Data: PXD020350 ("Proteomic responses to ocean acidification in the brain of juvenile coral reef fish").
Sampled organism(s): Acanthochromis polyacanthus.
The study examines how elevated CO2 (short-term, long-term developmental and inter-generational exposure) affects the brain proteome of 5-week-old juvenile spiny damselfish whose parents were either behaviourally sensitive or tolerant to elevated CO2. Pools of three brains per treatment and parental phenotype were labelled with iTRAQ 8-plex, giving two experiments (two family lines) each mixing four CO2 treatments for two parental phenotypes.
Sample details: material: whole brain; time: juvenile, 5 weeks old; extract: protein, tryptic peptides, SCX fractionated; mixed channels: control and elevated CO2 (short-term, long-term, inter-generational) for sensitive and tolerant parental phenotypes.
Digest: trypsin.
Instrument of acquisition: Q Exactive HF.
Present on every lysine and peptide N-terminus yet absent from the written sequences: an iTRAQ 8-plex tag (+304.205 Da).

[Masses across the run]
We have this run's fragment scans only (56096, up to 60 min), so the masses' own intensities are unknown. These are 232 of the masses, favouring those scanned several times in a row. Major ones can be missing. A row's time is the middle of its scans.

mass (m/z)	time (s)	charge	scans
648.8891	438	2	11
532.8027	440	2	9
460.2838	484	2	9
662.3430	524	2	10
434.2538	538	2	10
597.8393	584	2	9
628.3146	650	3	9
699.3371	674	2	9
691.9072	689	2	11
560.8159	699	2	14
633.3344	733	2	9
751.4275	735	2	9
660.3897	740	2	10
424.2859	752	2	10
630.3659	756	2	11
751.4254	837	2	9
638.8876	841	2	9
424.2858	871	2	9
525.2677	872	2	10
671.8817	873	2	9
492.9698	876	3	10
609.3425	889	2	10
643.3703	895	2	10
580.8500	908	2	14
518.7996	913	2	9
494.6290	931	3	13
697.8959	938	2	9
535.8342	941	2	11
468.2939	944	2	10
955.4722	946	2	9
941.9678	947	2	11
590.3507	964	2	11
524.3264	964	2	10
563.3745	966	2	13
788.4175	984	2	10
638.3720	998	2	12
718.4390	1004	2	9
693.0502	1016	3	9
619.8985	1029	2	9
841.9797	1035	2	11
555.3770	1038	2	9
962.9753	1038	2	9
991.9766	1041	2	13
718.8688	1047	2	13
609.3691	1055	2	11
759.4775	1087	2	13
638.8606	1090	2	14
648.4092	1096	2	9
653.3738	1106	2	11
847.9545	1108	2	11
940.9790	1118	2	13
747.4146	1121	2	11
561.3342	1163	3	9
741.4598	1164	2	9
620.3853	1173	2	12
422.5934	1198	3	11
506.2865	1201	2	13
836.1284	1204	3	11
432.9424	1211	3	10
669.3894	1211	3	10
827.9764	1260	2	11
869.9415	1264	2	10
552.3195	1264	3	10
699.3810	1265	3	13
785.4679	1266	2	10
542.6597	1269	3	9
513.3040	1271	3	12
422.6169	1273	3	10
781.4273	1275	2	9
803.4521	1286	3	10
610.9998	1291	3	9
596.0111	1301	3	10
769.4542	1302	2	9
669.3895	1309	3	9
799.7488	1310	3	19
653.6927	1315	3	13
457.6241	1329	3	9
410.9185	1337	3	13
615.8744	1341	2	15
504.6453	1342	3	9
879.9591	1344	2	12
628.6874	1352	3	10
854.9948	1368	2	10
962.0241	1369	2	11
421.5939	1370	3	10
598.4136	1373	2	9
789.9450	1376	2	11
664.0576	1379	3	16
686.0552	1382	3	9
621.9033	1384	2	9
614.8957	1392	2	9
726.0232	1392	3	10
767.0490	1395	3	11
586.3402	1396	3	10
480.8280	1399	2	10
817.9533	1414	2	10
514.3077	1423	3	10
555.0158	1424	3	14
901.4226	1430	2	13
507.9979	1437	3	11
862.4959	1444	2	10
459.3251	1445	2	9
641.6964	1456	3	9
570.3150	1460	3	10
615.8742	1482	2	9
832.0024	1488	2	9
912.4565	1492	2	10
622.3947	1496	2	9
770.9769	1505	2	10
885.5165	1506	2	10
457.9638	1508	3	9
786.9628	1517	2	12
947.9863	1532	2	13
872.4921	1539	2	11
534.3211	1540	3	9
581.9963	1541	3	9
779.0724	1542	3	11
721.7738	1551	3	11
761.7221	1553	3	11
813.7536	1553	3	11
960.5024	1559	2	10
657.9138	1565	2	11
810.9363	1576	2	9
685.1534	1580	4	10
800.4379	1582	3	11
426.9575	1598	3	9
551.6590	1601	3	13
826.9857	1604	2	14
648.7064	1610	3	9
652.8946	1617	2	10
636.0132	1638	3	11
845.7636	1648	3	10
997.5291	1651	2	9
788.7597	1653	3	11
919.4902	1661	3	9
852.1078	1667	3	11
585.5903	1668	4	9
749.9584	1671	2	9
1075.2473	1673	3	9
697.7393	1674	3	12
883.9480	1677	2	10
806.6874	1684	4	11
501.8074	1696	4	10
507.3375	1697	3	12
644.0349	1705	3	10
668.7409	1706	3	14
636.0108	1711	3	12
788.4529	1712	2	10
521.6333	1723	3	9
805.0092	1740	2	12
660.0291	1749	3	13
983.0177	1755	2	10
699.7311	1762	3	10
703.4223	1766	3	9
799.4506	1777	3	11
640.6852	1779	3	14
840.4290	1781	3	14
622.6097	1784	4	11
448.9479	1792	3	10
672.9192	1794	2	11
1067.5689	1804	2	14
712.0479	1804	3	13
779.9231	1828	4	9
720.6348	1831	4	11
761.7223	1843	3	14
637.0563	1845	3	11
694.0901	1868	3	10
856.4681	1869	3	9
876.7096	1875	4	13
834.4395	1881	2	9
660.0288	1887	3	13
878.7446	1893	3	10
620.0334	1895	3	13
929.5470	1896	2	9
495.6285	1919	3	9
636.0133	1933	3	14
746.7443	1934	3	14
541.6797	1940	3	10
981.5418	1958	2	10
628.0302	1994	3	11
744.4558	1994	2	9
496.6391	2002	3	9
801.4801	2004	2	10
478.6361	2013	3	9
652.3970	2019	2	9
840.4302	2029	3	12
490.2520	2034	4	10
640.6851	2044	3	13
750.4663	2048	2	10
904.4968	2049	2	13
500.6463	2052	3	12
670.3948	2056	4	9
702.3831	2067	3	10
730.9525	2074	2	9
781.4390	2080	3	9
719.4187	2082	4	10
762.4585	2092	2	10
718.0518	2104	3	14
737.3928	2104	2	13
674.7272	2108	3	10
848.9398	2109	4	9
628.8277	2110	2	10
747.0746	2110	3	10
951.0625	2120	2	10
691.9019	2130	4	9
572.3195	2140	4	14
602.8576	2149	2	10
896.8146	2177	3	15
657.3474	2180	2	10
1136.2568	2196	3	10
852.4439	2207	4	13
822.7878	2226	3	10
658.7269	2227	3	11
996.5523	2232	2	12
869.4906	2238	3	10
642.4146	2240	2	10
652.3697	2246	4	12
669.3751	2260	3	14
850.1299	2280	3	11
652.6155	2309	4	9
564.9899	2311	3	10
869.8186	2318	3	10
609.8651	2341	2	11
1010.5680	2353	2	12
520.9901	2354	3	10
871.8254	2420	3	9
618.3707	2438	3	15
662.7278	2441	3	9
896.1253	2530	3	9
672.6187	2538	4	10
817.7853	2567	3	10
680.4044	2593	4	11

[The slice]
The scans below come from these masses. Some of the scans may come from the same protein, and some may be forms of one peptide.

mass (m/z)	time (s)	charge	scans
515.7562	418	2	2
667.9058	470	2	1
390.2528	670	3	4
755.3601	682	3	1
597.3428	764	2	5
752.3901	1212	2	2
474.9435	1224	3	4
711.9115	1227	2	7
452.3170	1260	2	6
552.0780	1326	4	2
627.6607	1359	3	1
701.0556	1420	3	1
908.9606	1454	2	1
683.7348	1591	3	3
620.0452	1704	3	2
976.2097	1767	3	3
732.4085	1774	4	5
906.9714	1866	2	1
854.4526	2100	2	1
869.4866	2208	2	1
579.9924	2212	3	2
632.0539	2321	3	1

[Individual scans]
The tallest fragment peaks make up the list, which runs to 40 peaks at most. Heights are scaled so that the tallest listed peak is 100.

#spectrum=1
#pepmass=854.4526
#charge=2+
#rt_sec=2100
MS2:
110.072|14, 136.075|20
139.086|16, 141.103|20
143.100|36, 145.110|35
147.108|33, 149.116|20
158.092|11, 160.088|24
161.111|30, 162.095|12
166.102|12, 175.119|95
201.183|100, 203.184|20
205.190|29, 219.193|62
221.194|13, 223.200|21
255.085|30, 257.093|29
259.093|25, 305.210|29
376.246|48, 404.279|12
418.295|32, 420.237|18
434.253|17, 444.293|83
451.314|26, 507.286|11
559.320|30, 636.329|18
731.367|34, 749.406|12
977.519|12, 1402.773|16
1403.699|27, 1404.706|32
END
Explained peaks:
158.09: y1-NH3
175.12: y1
305.21: intact tag
376.25: b1
444.29: y4
507.29: b2
559.32: y5
636.33: b3
731.37: y7
749.41: b4
977.52: b6
Candidate: AMELLDGDN(deam)GVLR
Conf.: confident
Competing matches: -

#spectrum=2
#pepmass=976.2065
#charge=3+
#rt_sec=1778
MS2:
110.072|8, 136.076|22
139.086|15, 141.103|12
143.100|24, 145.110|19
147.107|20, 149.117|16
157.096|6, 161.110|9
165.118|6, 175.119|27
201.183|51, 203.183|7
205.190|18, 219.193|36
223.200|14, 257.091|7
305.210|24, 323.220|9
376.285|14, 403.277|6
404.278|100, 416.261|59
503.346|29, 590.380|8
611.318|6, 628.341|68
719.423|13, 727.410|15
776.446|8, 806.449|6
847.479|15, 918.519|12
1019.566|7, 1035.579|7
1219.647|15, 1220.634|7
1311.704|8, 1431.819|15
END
Explained peaks:
136.08: imm. Y
175.12: y1
305.21: intact tag
376.29: a1
404.28: b1
416.26: y3
503.35: b2
590.38: b3
611.32: y5-NH3
628.34: y5
719.42: b4
727.41: y6
776.45: b5
847.48: b6
918.52: b7
1019.57: b8
1219.65: b10
1431.82: y10
Candidate: VVSEGAATAEYLGTNKVPDLQR
Conf.: confident
Competing matches: -

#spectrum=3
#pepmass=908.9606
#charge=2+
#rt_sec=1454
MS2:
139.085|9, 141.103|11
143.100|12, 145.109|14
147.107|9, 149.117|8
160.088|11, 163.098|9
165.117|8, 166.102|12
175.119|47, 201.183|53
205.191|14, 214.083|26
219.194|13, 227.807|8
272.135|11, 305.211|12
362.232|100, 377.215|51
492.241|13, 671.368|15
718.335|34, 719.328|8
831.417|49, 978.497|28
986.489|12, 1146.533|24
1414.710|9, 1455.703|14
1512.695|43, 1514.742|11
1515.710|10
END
Explained peaks:
175.12: y1
305.21: intact tag
362.23: b1
377.22: y3
492.24: y4
671.37: b4
718.34: y6
831.42: y7
1455.70: y13
Candidate: GPPDLSDIPEDTTR
Conf.: probable
Competing matches: -

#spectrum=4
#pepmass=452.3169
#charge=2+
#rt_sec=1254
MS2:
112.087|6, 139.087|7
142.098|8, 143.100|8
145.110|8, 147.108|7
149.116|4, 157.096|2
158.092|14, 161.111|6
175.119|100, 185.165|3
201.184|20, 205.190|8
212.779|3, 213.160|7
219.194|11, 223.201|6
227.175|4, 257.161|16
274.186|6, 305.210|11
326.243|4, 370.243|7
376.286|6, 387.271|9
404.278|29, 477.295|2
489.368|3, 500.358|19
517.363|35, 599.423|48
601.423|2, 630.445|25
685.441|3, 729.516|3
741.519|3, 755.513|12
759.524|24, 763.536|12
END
Explained peaks: nothing assigned
Candidate: unassigned

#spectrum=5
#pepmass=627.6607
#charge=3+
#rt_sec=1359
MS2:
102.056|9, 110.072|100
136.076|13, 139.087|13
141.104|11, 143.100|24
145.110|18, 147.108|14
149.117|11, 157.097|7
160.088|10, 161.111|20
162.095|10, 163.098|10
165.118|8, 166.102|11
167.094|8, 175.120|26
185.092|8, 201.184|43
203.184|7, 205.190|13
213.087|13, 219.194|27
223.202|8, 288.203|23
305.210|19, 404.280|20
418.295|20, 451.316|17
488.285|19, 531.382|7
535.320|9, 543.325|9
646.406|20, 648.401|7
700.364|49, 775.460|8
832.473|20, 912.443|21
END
Explained peaks:
102.06: imm. E
110.07: imm. H
175.12: y1
185.09: internal PD-CO
213.09: internal PD
288.20: y2
305.21: intact tag
418.30: b1
488.29: y4
531.38: b2
646.41: b3
700.36: y6
775.46: b4
832.47: b5
912.44: y8
Candidate: LLDEGHPDPDAELR
Conf.: confident
Competing matches: -

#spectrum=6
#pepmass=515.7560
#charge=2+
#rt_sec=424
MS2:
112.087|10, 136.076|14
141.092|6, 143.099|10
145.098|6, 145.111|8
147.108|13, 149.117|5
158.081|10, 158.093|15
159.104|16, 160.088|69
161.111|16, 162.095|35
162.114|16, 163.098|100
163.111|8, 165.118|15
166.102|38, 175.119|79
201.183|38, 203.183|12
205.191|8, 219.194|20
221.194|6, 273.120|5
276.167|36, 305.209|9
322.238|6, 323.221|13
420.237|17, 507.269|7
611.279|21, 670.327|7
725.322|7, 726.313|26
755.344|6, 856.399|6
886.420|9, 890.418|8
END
Explained peaks: nothing assigned
Candidate: unassigned

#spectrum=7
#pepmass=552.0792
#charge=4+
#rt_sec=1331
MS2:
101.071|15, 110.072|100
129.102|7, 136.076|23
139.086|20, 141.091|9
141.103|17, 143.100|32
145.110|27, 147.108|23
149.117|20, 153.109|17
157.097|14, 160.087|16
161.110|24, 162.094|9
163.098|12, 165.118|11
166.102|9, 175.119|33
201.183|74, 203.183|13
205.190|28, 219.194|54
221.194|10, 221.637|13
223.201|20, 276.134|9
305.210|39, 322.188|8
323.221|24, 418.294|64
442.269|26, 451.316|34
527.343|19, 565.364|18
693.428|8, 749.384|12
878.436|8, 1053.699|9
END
Explained peaks:
101.07: imm. Q
110.07: imm. H
175.12: y1
305.21: intact tag
418.29: b1
442.27: y9+++
527.34: y6++
565.36: b2
693.43: b3
1053.70: y6
Candidate: IFQTSDGVPVHLKR
Conf.: probable
Competing matches: -

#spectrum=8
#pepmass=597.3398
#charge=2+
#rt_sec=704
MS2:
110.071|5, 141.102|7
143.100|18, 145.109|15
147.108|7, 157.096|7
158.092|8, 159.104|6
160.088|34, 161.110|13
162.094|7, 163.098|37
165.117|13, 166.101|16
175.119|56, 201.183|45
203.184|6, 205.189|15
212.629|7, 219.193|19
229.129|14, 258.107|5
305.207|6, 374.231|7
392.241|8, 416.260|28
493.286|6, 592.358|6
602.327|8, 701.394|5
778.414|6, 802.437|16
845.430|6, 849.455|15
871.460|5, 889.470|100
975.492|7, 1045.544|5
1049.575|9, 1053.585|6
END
Explained peaks:
158.09: y1-NH3
175.12: y1
229.13: y2-NH3
258.11: internal GEA
392.24: b1
416.26: y4
493.29: b2
592.36: b3
602.33: y6
701.39: y7
778.41: b5
802.44: y8
849.46: b6
Candidate: STVGEAVAR
Conf.: confident
Competing matches: -

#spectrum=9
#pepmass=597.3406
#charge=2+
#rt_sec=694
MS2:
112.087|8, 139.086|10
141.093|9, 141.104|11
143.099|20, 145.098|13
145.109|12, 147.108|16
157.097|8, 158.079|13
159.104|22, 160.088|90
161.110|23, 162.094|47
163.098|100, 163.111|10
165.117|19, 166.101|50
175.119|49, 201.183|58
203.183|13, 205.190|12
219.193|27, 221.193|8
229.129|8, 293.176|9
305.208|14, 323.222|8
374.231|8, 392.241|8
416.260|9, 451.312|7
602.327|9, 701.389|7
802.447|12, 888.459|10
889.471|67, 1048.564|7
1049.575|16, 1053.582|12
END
The same precursor as scan 8 and at about the same time. The peaks in common include scan 8's b1, y1, y4, y6, y7 and y8.
Explained peaks:
112.09: imm. R-NH3
175.12: y1
229.13: y2-NH3
392.24: b1
416.26: y4
602.33: y6
701.39: y7
802.45: y8
Candidate: STVGEAVAR
Conf.: probable
Competing matches: -

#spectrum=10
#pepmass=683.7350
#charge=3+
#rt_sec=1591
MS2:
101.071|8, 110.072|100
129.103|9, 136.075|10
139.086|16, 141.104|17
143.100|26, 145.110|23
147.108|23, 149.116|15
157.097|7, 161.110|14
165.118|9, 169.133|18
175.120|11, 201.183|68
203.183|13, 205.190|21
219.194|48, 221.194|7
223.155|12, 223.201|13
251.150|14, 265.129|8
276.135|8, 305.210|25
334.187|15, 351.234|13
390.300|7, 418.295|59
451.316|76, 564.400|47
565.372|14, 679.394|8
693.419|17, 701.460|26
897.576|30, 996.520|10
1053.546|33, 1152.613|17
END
Against scan 7, this peptide measures about 156.10 Da lighter. The peaks in common include scan 7's b1 and b3. Moved by the same mass: scan 7's y6 to 897.58 (y5 here).
Explained peaks:
101.07: imm. Q
110.07: imm. H
129.10: internal GV-CO
157.10: internal GV
223.16: internal HL-CO
251.15: internal HL
276.14: internal FQ
305.21: intact tag
334.19: internal PVH
351.23: y3++
390.30: a1
418.30: b1
451.32: y1
564.40: y2
693.42: b3
701.46: y3
897.58: y5
996.52: b6
1053.55: b7
1152.61: b8
Candidate: IFQTSDGVPVHLK
Conf.: confident
Competing matches: -

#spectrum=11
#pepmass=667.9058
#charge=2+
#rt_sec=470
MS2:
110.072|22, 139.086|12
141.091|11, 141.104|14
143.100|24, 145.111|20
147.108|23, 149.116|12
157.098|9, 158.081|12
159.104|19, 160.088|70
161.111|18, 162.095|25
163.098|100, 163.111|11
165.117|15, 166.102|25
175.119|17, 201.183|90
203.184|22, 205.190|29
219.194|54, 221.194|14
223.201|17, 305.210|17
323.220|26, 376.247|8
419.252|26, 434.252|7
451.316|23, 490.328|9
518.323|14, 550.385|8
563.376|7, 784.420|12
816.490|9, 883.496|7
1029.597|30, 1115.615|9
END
Explained peaks: nothing assigned
Candidate: no confident match

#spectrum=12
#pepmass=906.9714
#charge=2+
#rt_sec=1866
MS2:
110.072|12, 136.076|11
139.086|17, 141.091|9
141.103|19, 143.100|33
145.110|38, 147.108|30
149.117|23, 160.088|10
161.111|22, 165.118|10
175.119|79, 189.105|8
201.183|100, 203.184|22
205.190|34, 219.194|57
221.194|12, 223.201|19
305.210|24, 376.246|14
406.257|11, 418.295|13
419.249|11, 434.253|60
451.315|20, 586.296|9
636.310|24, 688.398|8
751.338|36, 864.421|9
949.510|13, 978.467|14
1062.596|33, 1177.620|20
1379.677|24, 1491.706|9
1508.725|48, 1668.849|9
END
Explained peaks:
175.12: y1
305.21: intact tag
406.26: a1
434.25: b1
636.31: b3
688.40: y6
751.34: b4
864.42: b5
949.51: y8
978.47: b6
1062.60: y9
1177.62: y10
1379.68: y12
Candidate: ESDDINFATLVER
Conf.: confident
Competing matches: -

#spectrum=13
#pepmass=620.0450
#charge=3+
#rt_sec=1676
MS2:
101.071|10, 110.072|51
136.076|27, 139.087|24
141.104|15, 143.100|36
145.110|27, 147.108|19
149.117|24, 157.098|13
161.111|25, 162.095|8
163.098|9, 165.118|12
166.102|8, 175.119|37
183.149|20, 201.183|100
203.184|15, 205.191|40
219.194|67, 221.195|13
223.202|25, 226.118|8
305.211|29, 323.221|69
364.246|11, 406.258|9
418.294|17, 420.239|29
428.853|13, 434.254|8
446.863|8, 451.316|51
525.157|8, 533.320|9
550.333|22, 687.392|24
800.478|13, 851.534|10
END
Explained peaks:
101.07: imm. Q
305.21: intact tag
420.24: b1
451.32: y1
533.32: b2
851.53: y4
Candidate: DIVQFVPFRK as its M+1 isotope
Conf.: possible
Competing matches: -

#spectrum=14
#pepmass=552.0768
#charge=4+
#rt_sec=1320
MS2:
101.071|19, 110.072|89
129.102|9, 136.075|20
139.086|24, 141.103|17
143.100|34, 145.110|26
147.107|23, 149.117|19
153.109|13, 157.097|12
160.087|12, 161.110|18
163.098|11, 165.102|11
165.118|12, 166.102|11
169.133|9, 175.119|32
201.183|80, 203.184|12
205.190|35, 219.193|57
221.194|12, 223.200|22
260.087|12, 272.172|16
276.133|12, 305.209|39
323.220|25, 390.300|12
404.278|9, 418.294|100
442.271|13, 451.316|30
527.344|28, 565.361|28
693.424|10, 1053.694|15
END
Same precursor as scan 7 and at about the same time. Shared peaks include scan 7's b1, b2, b3, y1, y6, y6++ and y9+++.
Explained peaks:
101.07: imm. Q
110.07: imm. H
175.12: y1
260.09: internal SDG
305.21: intact tag
390.30: a1
418.29: b1
442.27: y9+++
527.34: y6++
565.36: b2
693.42: b3
1053.69: y6
Candidate: IFQTSDGVPVHLKR
Conf.: probable
Competing matches: -

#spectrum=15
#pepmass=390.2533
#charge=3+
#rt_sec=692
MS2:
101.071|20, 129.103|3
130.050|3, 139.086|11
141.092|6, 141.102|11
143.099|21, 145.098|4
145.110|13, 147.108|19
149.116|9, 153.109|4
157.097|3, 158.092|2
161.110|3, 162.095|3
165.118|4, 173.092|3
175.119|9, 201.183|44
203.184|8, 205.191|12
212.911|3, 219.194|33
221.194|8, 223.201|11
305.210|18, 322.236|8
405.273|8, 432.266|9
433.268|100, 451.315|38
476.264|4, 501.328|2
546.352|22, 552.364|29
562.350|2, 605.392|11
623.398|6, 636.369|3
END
Explained peaks: nothing assigned
Candidate: no reliable match

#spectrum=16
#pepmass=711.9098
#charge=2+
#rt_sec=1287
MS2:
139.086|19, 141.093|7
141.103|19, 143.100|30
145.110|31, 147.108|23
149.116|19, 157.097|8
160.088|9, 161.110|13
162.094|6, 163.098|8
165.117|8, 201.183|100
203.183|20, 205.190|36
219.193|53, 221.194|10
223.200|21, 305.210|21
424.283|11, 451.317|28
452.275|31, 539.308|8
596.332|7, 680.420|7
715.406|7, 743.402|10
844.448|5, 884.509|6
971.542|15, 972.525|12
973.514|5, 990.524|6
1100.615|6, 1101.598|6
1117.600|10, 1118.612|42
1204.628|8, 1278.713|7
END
Explained peaks:
305.21: intact tag
424.28: a1
451.32: y1
452.28: b1
539.31: b2
596.33: b3
680.42: y3
715.41: a4
743.40: b4
844.45: b5
884.51: y5
971.54: y6
Candidate: FSGFTQK
Conf.: confident
Competing matches: -

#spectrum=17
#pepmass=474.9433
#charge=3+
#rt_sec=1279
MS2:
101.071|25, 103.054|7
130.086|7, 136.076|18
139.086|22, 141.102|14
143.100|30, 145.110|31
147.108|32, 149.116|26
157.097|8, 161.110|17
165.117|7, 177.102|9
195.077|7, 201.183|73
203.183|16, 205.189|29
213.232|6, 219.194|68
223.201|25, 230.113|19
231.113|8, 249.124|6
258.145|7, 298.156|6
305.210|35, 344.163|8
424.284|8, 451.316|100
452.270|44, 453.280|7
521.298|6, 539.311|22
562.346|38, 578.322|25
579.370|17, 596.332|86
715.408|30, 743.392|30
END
Same neutral mass as scan 16, at another charge and at about the same time. Recurring here: scan 16's b2, b3 and y1.
Explained peaks:
101.07: imm. Q
305.21: intact tag
424.28: a1
451.32: y1
521.30: b2-H2O
539.31: b2
562.35: y2-NH3
578.32: b3-H2O
579.37: y2
596.33: b3
Candidate: FSGFTQK
Conf.: confident
Competing matches: -

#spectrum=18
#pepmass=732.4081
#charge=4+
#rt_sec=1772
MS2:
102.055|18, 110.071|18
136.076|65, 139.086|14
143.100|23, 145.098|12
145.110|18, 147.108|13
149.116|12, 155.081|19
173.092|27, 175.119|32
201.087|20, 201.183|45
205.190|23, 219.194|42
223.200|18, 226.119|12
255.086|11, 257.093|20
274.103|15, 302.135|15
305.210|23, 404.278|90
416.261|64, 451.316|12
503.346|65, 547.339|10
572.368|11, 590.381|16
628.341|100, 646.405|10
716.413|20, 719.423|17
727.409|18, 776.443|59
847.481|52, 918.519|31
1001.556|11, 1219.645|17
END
The same neutral mass as scan 2, in a different charge state and at about the same time. Recurring here: that scan's b5, b6, b7, b10, y1, y3, y5 and y6.
Explained peaks:
102.06: imm. E
136.08: imm. Y
145.10: internal AT-CO
155.08: internal AT-H2O
173.09: internal AT
175.12: y1
201.09: internal AE
274.10: internal SEG
302.14: internal TAE
305.21: intact tag
404.28: b1
416.26: y3
503.35: b2
572.37: b3-H2O
590.38: b3
628.34: y5
716.41: y10++
719.42: b4
727.41: y6
776.44: b5
847.48: b6
918.52: b7
1001.56: b8-H2O
1219.65: b10
Candidate: VVSEGAATAEYLGTNKVPDLQR
Conf.: confident
Competing matches: -

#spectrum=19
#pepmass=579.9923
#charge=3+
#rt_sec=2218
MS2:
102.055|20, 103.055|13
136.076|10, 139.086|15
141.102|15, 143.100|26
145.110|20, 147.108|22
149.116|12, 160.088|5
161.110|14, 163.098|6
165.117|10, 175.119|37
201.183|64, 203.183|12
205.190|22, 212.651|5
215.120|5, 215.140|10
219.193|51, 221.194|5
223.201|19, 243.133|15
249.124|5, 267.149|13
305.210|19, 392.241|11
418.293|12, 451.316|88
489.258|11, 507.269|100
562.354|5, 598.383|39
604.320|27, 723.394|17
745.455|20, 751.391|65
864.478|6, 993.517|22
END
Explained peaks:
102.06: imm. E
215.14: internal LE-CO
243.13: internal LE
305.21: intact tag
392.24: b1
451.32: y1
489.26: b2-H2O
507.27: b2
598.38: y2
604.32: b3
723.39: a4
745.46: y3
751.39: b4
864.48: b5
993.52: b6
Candidate: SDPFLEFFK
Conf.: confident
Competing matches: -

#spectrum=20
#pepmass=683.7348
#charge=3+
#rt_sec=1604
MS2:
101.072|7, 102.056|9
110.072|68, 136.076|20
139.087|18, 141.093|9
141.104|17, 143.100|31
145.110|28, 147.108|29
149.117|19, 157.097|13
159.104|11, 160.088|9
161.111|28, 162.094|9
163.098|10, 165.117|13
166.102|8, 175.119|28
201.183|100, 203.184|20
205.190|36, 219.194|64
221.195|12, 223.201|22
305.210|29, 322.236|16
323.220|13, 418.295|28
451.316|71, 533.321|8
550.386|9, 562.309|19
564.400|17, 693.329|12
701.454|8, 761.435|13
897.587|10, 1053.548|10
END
Same precursor as scan 10 and at about the same time. The peaks in common include that scan's b1, b7, y1, y2, y3 and y5.
Explained peaks:
101.07: imm. Q
110.07: imm. H
305.21: intact tag
418.30: b1
451.32: y1
564.40: y2
701.45: y3
897.59: y5
1053.55: b7
Candidate: IFQTSDGVPVHLK
Conf.: confident
Competing matches: -

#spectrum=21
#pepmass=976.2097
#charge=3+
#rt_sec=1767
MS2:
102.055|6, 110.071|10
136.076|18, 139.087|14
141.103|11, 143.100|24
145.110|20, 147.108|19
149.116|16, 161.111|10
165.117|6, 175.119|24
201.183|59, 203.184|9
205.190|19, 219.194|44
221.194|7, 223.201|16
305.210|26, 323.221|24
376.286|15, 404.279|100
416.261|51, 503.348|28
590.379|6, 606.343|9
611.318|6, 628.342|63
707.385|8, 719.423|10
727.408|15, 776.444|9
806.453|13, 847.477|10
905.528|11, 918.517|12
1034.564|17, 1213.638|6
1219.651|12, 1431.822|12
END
Same neutral mass as scan 18, in a different charge state and at about the same time. Recurring here: scan 18's b5, b6, b7, b10, y1, y3, y5 and y6.
Explained peaks:
102.06: imm. E
136.08: imm. Y
175.12: y1
305.21: intact tag
376.29: a1
404.28: b1
416.26: y3
503.35: b2
590.38: b3
611.32: y5-NH3
628.34: y5
719.42: b4
727.41: y6
776.44: b5
847.48: b6
918.52: b7
1219.65: b10
1431.82: y10
Candidate: VVSEGAATAEYLGTNKVPDLQR
Conf.: confident
Competing matches: -

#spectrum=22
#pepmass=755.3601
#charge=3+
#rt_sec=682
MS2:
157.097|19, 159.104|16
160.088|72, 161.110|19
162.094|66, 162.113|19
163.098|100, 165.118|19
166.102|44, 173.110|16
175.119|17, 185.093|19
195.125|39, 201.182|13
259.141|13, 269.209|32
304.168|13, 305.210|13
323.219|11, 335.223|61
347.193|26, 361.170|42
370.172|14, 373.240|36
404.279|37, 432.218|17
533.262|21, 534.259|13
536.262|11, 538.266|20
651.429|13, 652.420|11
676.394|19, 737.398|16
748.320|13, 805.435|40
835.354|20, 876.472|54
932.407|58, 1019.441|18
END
Explained peaks:
175.12: y1
305.21: intact tag
370.17: internal PSGQ
404.28: b1
432.22: y3
676.39: b4
748.32: y7
805.44: b5
835.35: y8
876.47: b6
932.41: y9
1019.44: y10
Candidate: VSGQEAPSGQSPSGSGDQER
Conf.: confident
Competing matches: -

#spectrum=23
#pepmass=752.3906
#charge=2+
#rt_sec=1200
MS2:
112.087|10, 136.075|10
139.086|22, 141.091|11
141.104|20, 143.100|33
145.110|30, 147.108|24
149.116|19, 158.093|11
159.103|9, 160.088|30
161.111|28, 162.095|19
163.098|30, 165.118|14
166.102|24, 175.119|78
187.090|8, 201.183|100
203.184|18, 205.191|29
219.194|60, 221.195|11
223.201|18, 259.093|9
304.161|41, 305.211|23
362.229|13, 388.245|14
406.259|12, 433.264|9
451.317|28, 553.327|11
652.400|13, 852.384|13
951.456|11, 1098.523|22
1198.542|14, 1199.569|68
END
Explained peaks:
112.09: imm. R-NH3
136.08: imm. Y
158.09: y1-NH3
175.12: y1
304.16: y2
305.21: intact tag
406.26: b1
553.33: b2
652.40: b3
852.38: y7
951.46: y8
1098.52: y9
Candidate: TFVYNAAEER
Conf.: confident
Competing matches: -

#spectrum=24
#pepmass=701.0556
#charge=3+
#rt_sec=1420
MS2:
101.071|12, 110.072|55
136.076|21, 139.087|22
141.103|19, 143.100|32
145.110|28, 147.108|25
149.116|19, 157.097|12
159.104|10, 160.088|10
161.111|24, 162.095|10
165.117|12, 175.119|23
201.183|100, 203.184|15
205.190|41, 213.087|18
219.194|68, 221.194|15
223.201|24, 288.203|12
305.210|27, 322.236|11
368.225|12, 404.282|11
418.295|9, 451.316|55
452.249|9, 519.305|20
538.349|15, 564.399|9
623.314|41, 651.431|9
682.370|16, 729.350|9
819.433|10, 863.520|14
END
Explained peaks:
101.07: imm. Q
110.07: imm. H
136.08: imm. Y
305.21: intact tag
404.28: b1
451.32: y1
519.31: b2
564.40: y2
682.37: b3
819.43: b4
Candidate: VDYHFETVQNLK
Conf.: confident
Competing matches: -

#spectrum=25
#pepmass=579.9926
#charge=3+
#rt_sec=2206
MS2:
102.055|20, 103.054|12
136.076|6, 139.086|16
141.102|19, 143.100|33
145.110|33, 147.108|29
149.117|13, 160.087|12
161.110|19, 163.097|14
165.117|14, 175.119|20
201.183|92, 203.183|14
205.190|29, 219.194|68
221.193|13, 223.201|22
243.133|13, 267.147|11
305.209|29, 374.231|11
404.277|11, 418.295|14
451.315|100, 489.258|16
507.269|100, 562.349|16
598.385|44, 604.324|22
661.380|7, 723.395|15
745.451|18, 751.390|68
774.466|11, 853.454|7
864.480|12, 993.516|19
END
Same precursor as scan 19 and at about the same time. Recurring here: scan 19's b2, b3, b4, b5, b6, y1, y2 and y3.
Explained peaks:
102.06: imm. E
305.21: intact tag
451.32: y1
489.26: b2-H2O
507.27: b2
598.39: y2
604.32: b3
723.40: a4
745.45: y3
751.39: b4
864.48: b5
993.52: b6
Candidate: SDPFLEFFK
Conf.: confident
Competing matches: -

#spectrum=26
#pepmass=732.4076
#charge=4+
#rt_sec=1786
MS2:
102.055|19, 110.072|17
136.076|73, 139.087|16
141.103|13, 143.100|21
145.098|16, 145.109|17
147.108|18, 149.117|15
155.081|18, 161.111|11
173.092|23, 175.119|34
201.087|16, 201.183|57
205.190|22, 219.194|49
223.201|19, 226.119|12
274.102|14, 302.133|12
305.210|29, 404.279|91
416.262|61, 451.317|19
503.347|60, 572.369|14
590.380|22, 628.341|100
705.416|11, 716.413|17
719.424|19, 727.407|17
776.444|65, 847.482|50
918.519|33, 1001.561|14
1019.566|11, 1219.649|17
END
Same precursor as scan 18 and at about the same time. Shared peaks include that scan's b6, b7, b10, y1, y3, y5, y6 and y10++.
Explained peaks:
102.06: imm. E
136.08: imm. Y
145.10: internal AT-CO
155.08: internal AT-H2O
173.09: internal AT
175.12: y1
201.09: internal AE
274.10: internal SEG
302.13: internal TAE
305.21: intact tag
404.28: b1
416.26: y3
503.35: b2
572.37: b3-H2O
590.38: b3
628.34: y5
705.42: internal GTNK
716.41: y10++
719.42: b4
727.41: y6
776.44: b5
847.48: b6
918.52: b7
1001.56: b8-H2O
1019.57: b8
1219.65: b10
Candidate: VVSEGAATAEYLGTNKVPDLQR
Conf.: confident
Competing matches: -

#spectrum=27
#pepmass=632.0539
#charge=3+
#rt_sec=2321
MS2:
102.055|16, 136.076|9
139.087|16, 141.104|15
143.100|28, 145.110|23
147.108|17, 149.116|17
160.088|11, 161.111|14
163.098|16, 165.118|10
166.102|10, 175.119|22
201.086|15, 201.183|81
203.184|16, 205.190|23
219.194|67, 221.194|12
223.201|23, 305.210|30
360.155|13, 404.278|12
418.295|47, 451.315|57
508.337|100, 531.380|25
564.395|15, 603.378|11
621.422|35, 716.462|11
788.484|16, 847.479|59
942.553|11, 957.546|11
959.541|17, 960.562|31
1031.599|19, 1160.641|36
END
Explained peaks:
102.06: imm. E
201.09: internal AE
305.21: intact tag
418.30: b1
451.32: y1
508.34: y2
531.38: b2
621.42: y3
847.48: b5
942.55: b6-H2O
960.56: b6
1031.60: b7
1160.64: b8
Candidate: LLNSDLAELIGK
Conf.: confident
Competing matches: -

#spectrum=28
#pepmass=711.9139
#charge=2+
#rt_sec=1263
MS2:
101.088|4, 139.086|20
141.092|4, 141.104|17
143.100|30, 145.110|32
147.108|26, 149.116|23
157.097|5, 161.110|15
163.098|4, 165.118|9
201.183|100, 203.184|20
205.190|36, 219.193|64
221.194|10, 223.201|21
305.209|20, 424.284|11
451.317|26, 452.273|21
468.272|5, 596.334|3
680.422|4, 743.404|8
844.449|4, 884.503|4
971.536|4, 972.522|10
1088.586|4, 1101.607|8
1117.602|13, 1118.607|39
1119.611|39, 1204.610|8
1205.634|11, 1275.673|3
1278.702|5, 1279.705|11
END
The same precursor as scan 16 and at about the same time. Recurring here: scan 16's b1, b3, b4, b5, y1, y3, y5 and y6.
Explained peaks:
305.21: intact tag
424.28: a1
451.32: y1
452.27: b1
596.33: b3
680.42: y3
743.40: b4
844.45: b5
884.50: y5
971.54: y6
972.52: b6
Candidate: FSGFTQK
Conf.: probable
Competing matches: -

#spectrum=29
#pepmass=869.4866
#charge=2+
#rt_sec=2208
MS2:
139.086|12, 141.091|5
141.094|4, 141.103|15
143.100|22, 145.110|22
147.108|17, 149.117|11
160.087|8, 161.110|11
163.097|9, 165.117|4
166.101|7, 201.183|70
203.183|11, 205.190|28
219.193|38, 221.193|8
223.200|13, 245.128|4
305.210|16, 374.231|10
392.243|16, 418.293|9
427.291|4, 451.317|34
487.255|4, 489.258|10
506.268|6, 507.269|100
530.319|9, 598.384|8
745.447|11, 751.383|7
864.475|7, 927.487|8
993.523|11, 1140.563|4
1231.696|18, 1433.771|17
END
Same neutral mass as scan 25, at another charge and at about the same time. The peaks in common include scan 25's b2, b4, b5, b6, y1, y2 and y3.
Explained peaks:
305.21: intact tag
392.24: b1
451.32: y1
487.26: internal PFLE
489.26: b2-H2O
507.27: b2
598.38: y2
745.45: y3
751.38: b4
864.48: b5
993.52: b6
1140.56: b7
1231.70: y7
Candidate: SDPFLEFFK
Conf.: confident
Competing matches: -

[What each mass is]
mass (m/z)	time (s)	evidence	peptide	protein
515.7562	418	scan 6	unassigned	-
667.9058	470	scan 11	unassigned	-
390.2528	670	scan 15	unassigned	-
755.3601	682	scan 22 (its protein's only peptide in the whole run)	VSGQEAPSGQSPSGSGDQER	N-terminal amino-acid N(alpha)-acetyltransferase NatA (A0A3Q1EN53) (rests on one peptide)
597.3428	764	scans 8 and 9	STVGEAVAR	Copine-3 (A0A3Q1EF75)
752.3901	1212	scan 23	TFVYNAAEER	Valosin containing protein (p97)/p47 complex interacting protein 1 (A0A3Q1I320)
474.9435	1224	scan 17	FSGFTQK	Cytochrome c oxidase subunit 7A2-like, mitochondrial (A0A3Q1EZU5)
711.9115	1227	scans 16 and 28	FSGFTQK	Cytochrome c oxidase subunit 7A2-like, mitochondrial (A0A3Q1EZU5)
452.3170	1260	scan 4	unassigned	-
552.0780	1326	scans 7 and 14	IFQTSDGVPVHLKR	Cytochrome c oxidase subunit 7A2-like, mitochondrial (A0A3Q1EZU5)
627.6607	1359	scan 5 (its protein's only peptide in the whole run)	LLDEGHPDPDAELR	RNA-binding protein 25 (A0A3Q1G2G7) (rests on one peptide)
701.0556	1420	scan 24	VDYHFETVQNLK	Copine-3 (A0A3Q1EF75)
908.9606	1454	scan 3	GPPDLSDIPEDTTR	Valosin containing protein (p97)/p47 complex interacting protein 1 (A0A3Q1I320)
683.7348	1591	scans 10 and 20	IFQTSDGVPVHLK	Cytochrome c oxidase subunit 7A2-like, mitochondrial (A0A3Q1EZU5)
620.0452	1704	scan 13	DIVQFVPFRK as its M+1 isotope (only a guess)	Copine-3 (A0A3Q1EF75), if the peptide is right
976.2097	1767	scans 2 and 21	VVSEGAATAEYLGTNKVPDLQR	Cytochrome c oxidase subunit 7A2-like, mitochondrial (A0A3Q1EZU5)
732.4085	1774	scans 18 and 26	VVSEGAATAEYLGTNKVPDLQR	Cytochrome c oxidase subunit 7A2-like, mitochondrial (A0A3Q1EZU5)
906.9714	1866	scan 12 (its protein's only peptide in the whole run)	ESDDINFATLVER	glutamine--fructose-6-phosphate transaminase (isomerizing) (A0A3Q1GIF7) (rests on one peptide)
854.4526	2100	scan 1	AMELLDGDN(deam)GVLR	Copine-3 (A0A3Q1EF75)
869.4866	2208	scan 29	SDPFLEFFK	Copine-3 (A0A3Q1EF75)
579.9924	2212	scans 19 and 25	SDPFLEFFK	Copine-3 (A0A3Q1EF75)
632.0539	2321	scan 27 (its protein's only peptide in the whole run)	LLNSDLAELIGK	Focal adhesion kinase 1 (A0A3Q1FMR2) (rests on one peptide)

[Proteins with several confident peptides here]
- Scans 1, 8, 9, 19, 24, 25 and 29: 4 peptides of Copine-3 (A0A3Q1EF75). These scans cover residues 64-75, 158-166 and 463-484 of its 535 residues. Scan 13 may belong here too.
- Scans 2, 7, 10, 14, 16, 17, 18, 20, 21, 26 and 28: 4 peptides of Cytochrome c oxidase subunit 7A2-like, mitochondrial (A0A3Q1EZU5). These scans cover residues 5-11 and 45-80 of its 115 residues.
- Scans 3 and 23: 2 peptides of Valosin containing protein (p97)/p47 complex interacting protein 1 (A0A3Q1I320). These scans cover residues 299-308 and 413-426 of its 544 residues.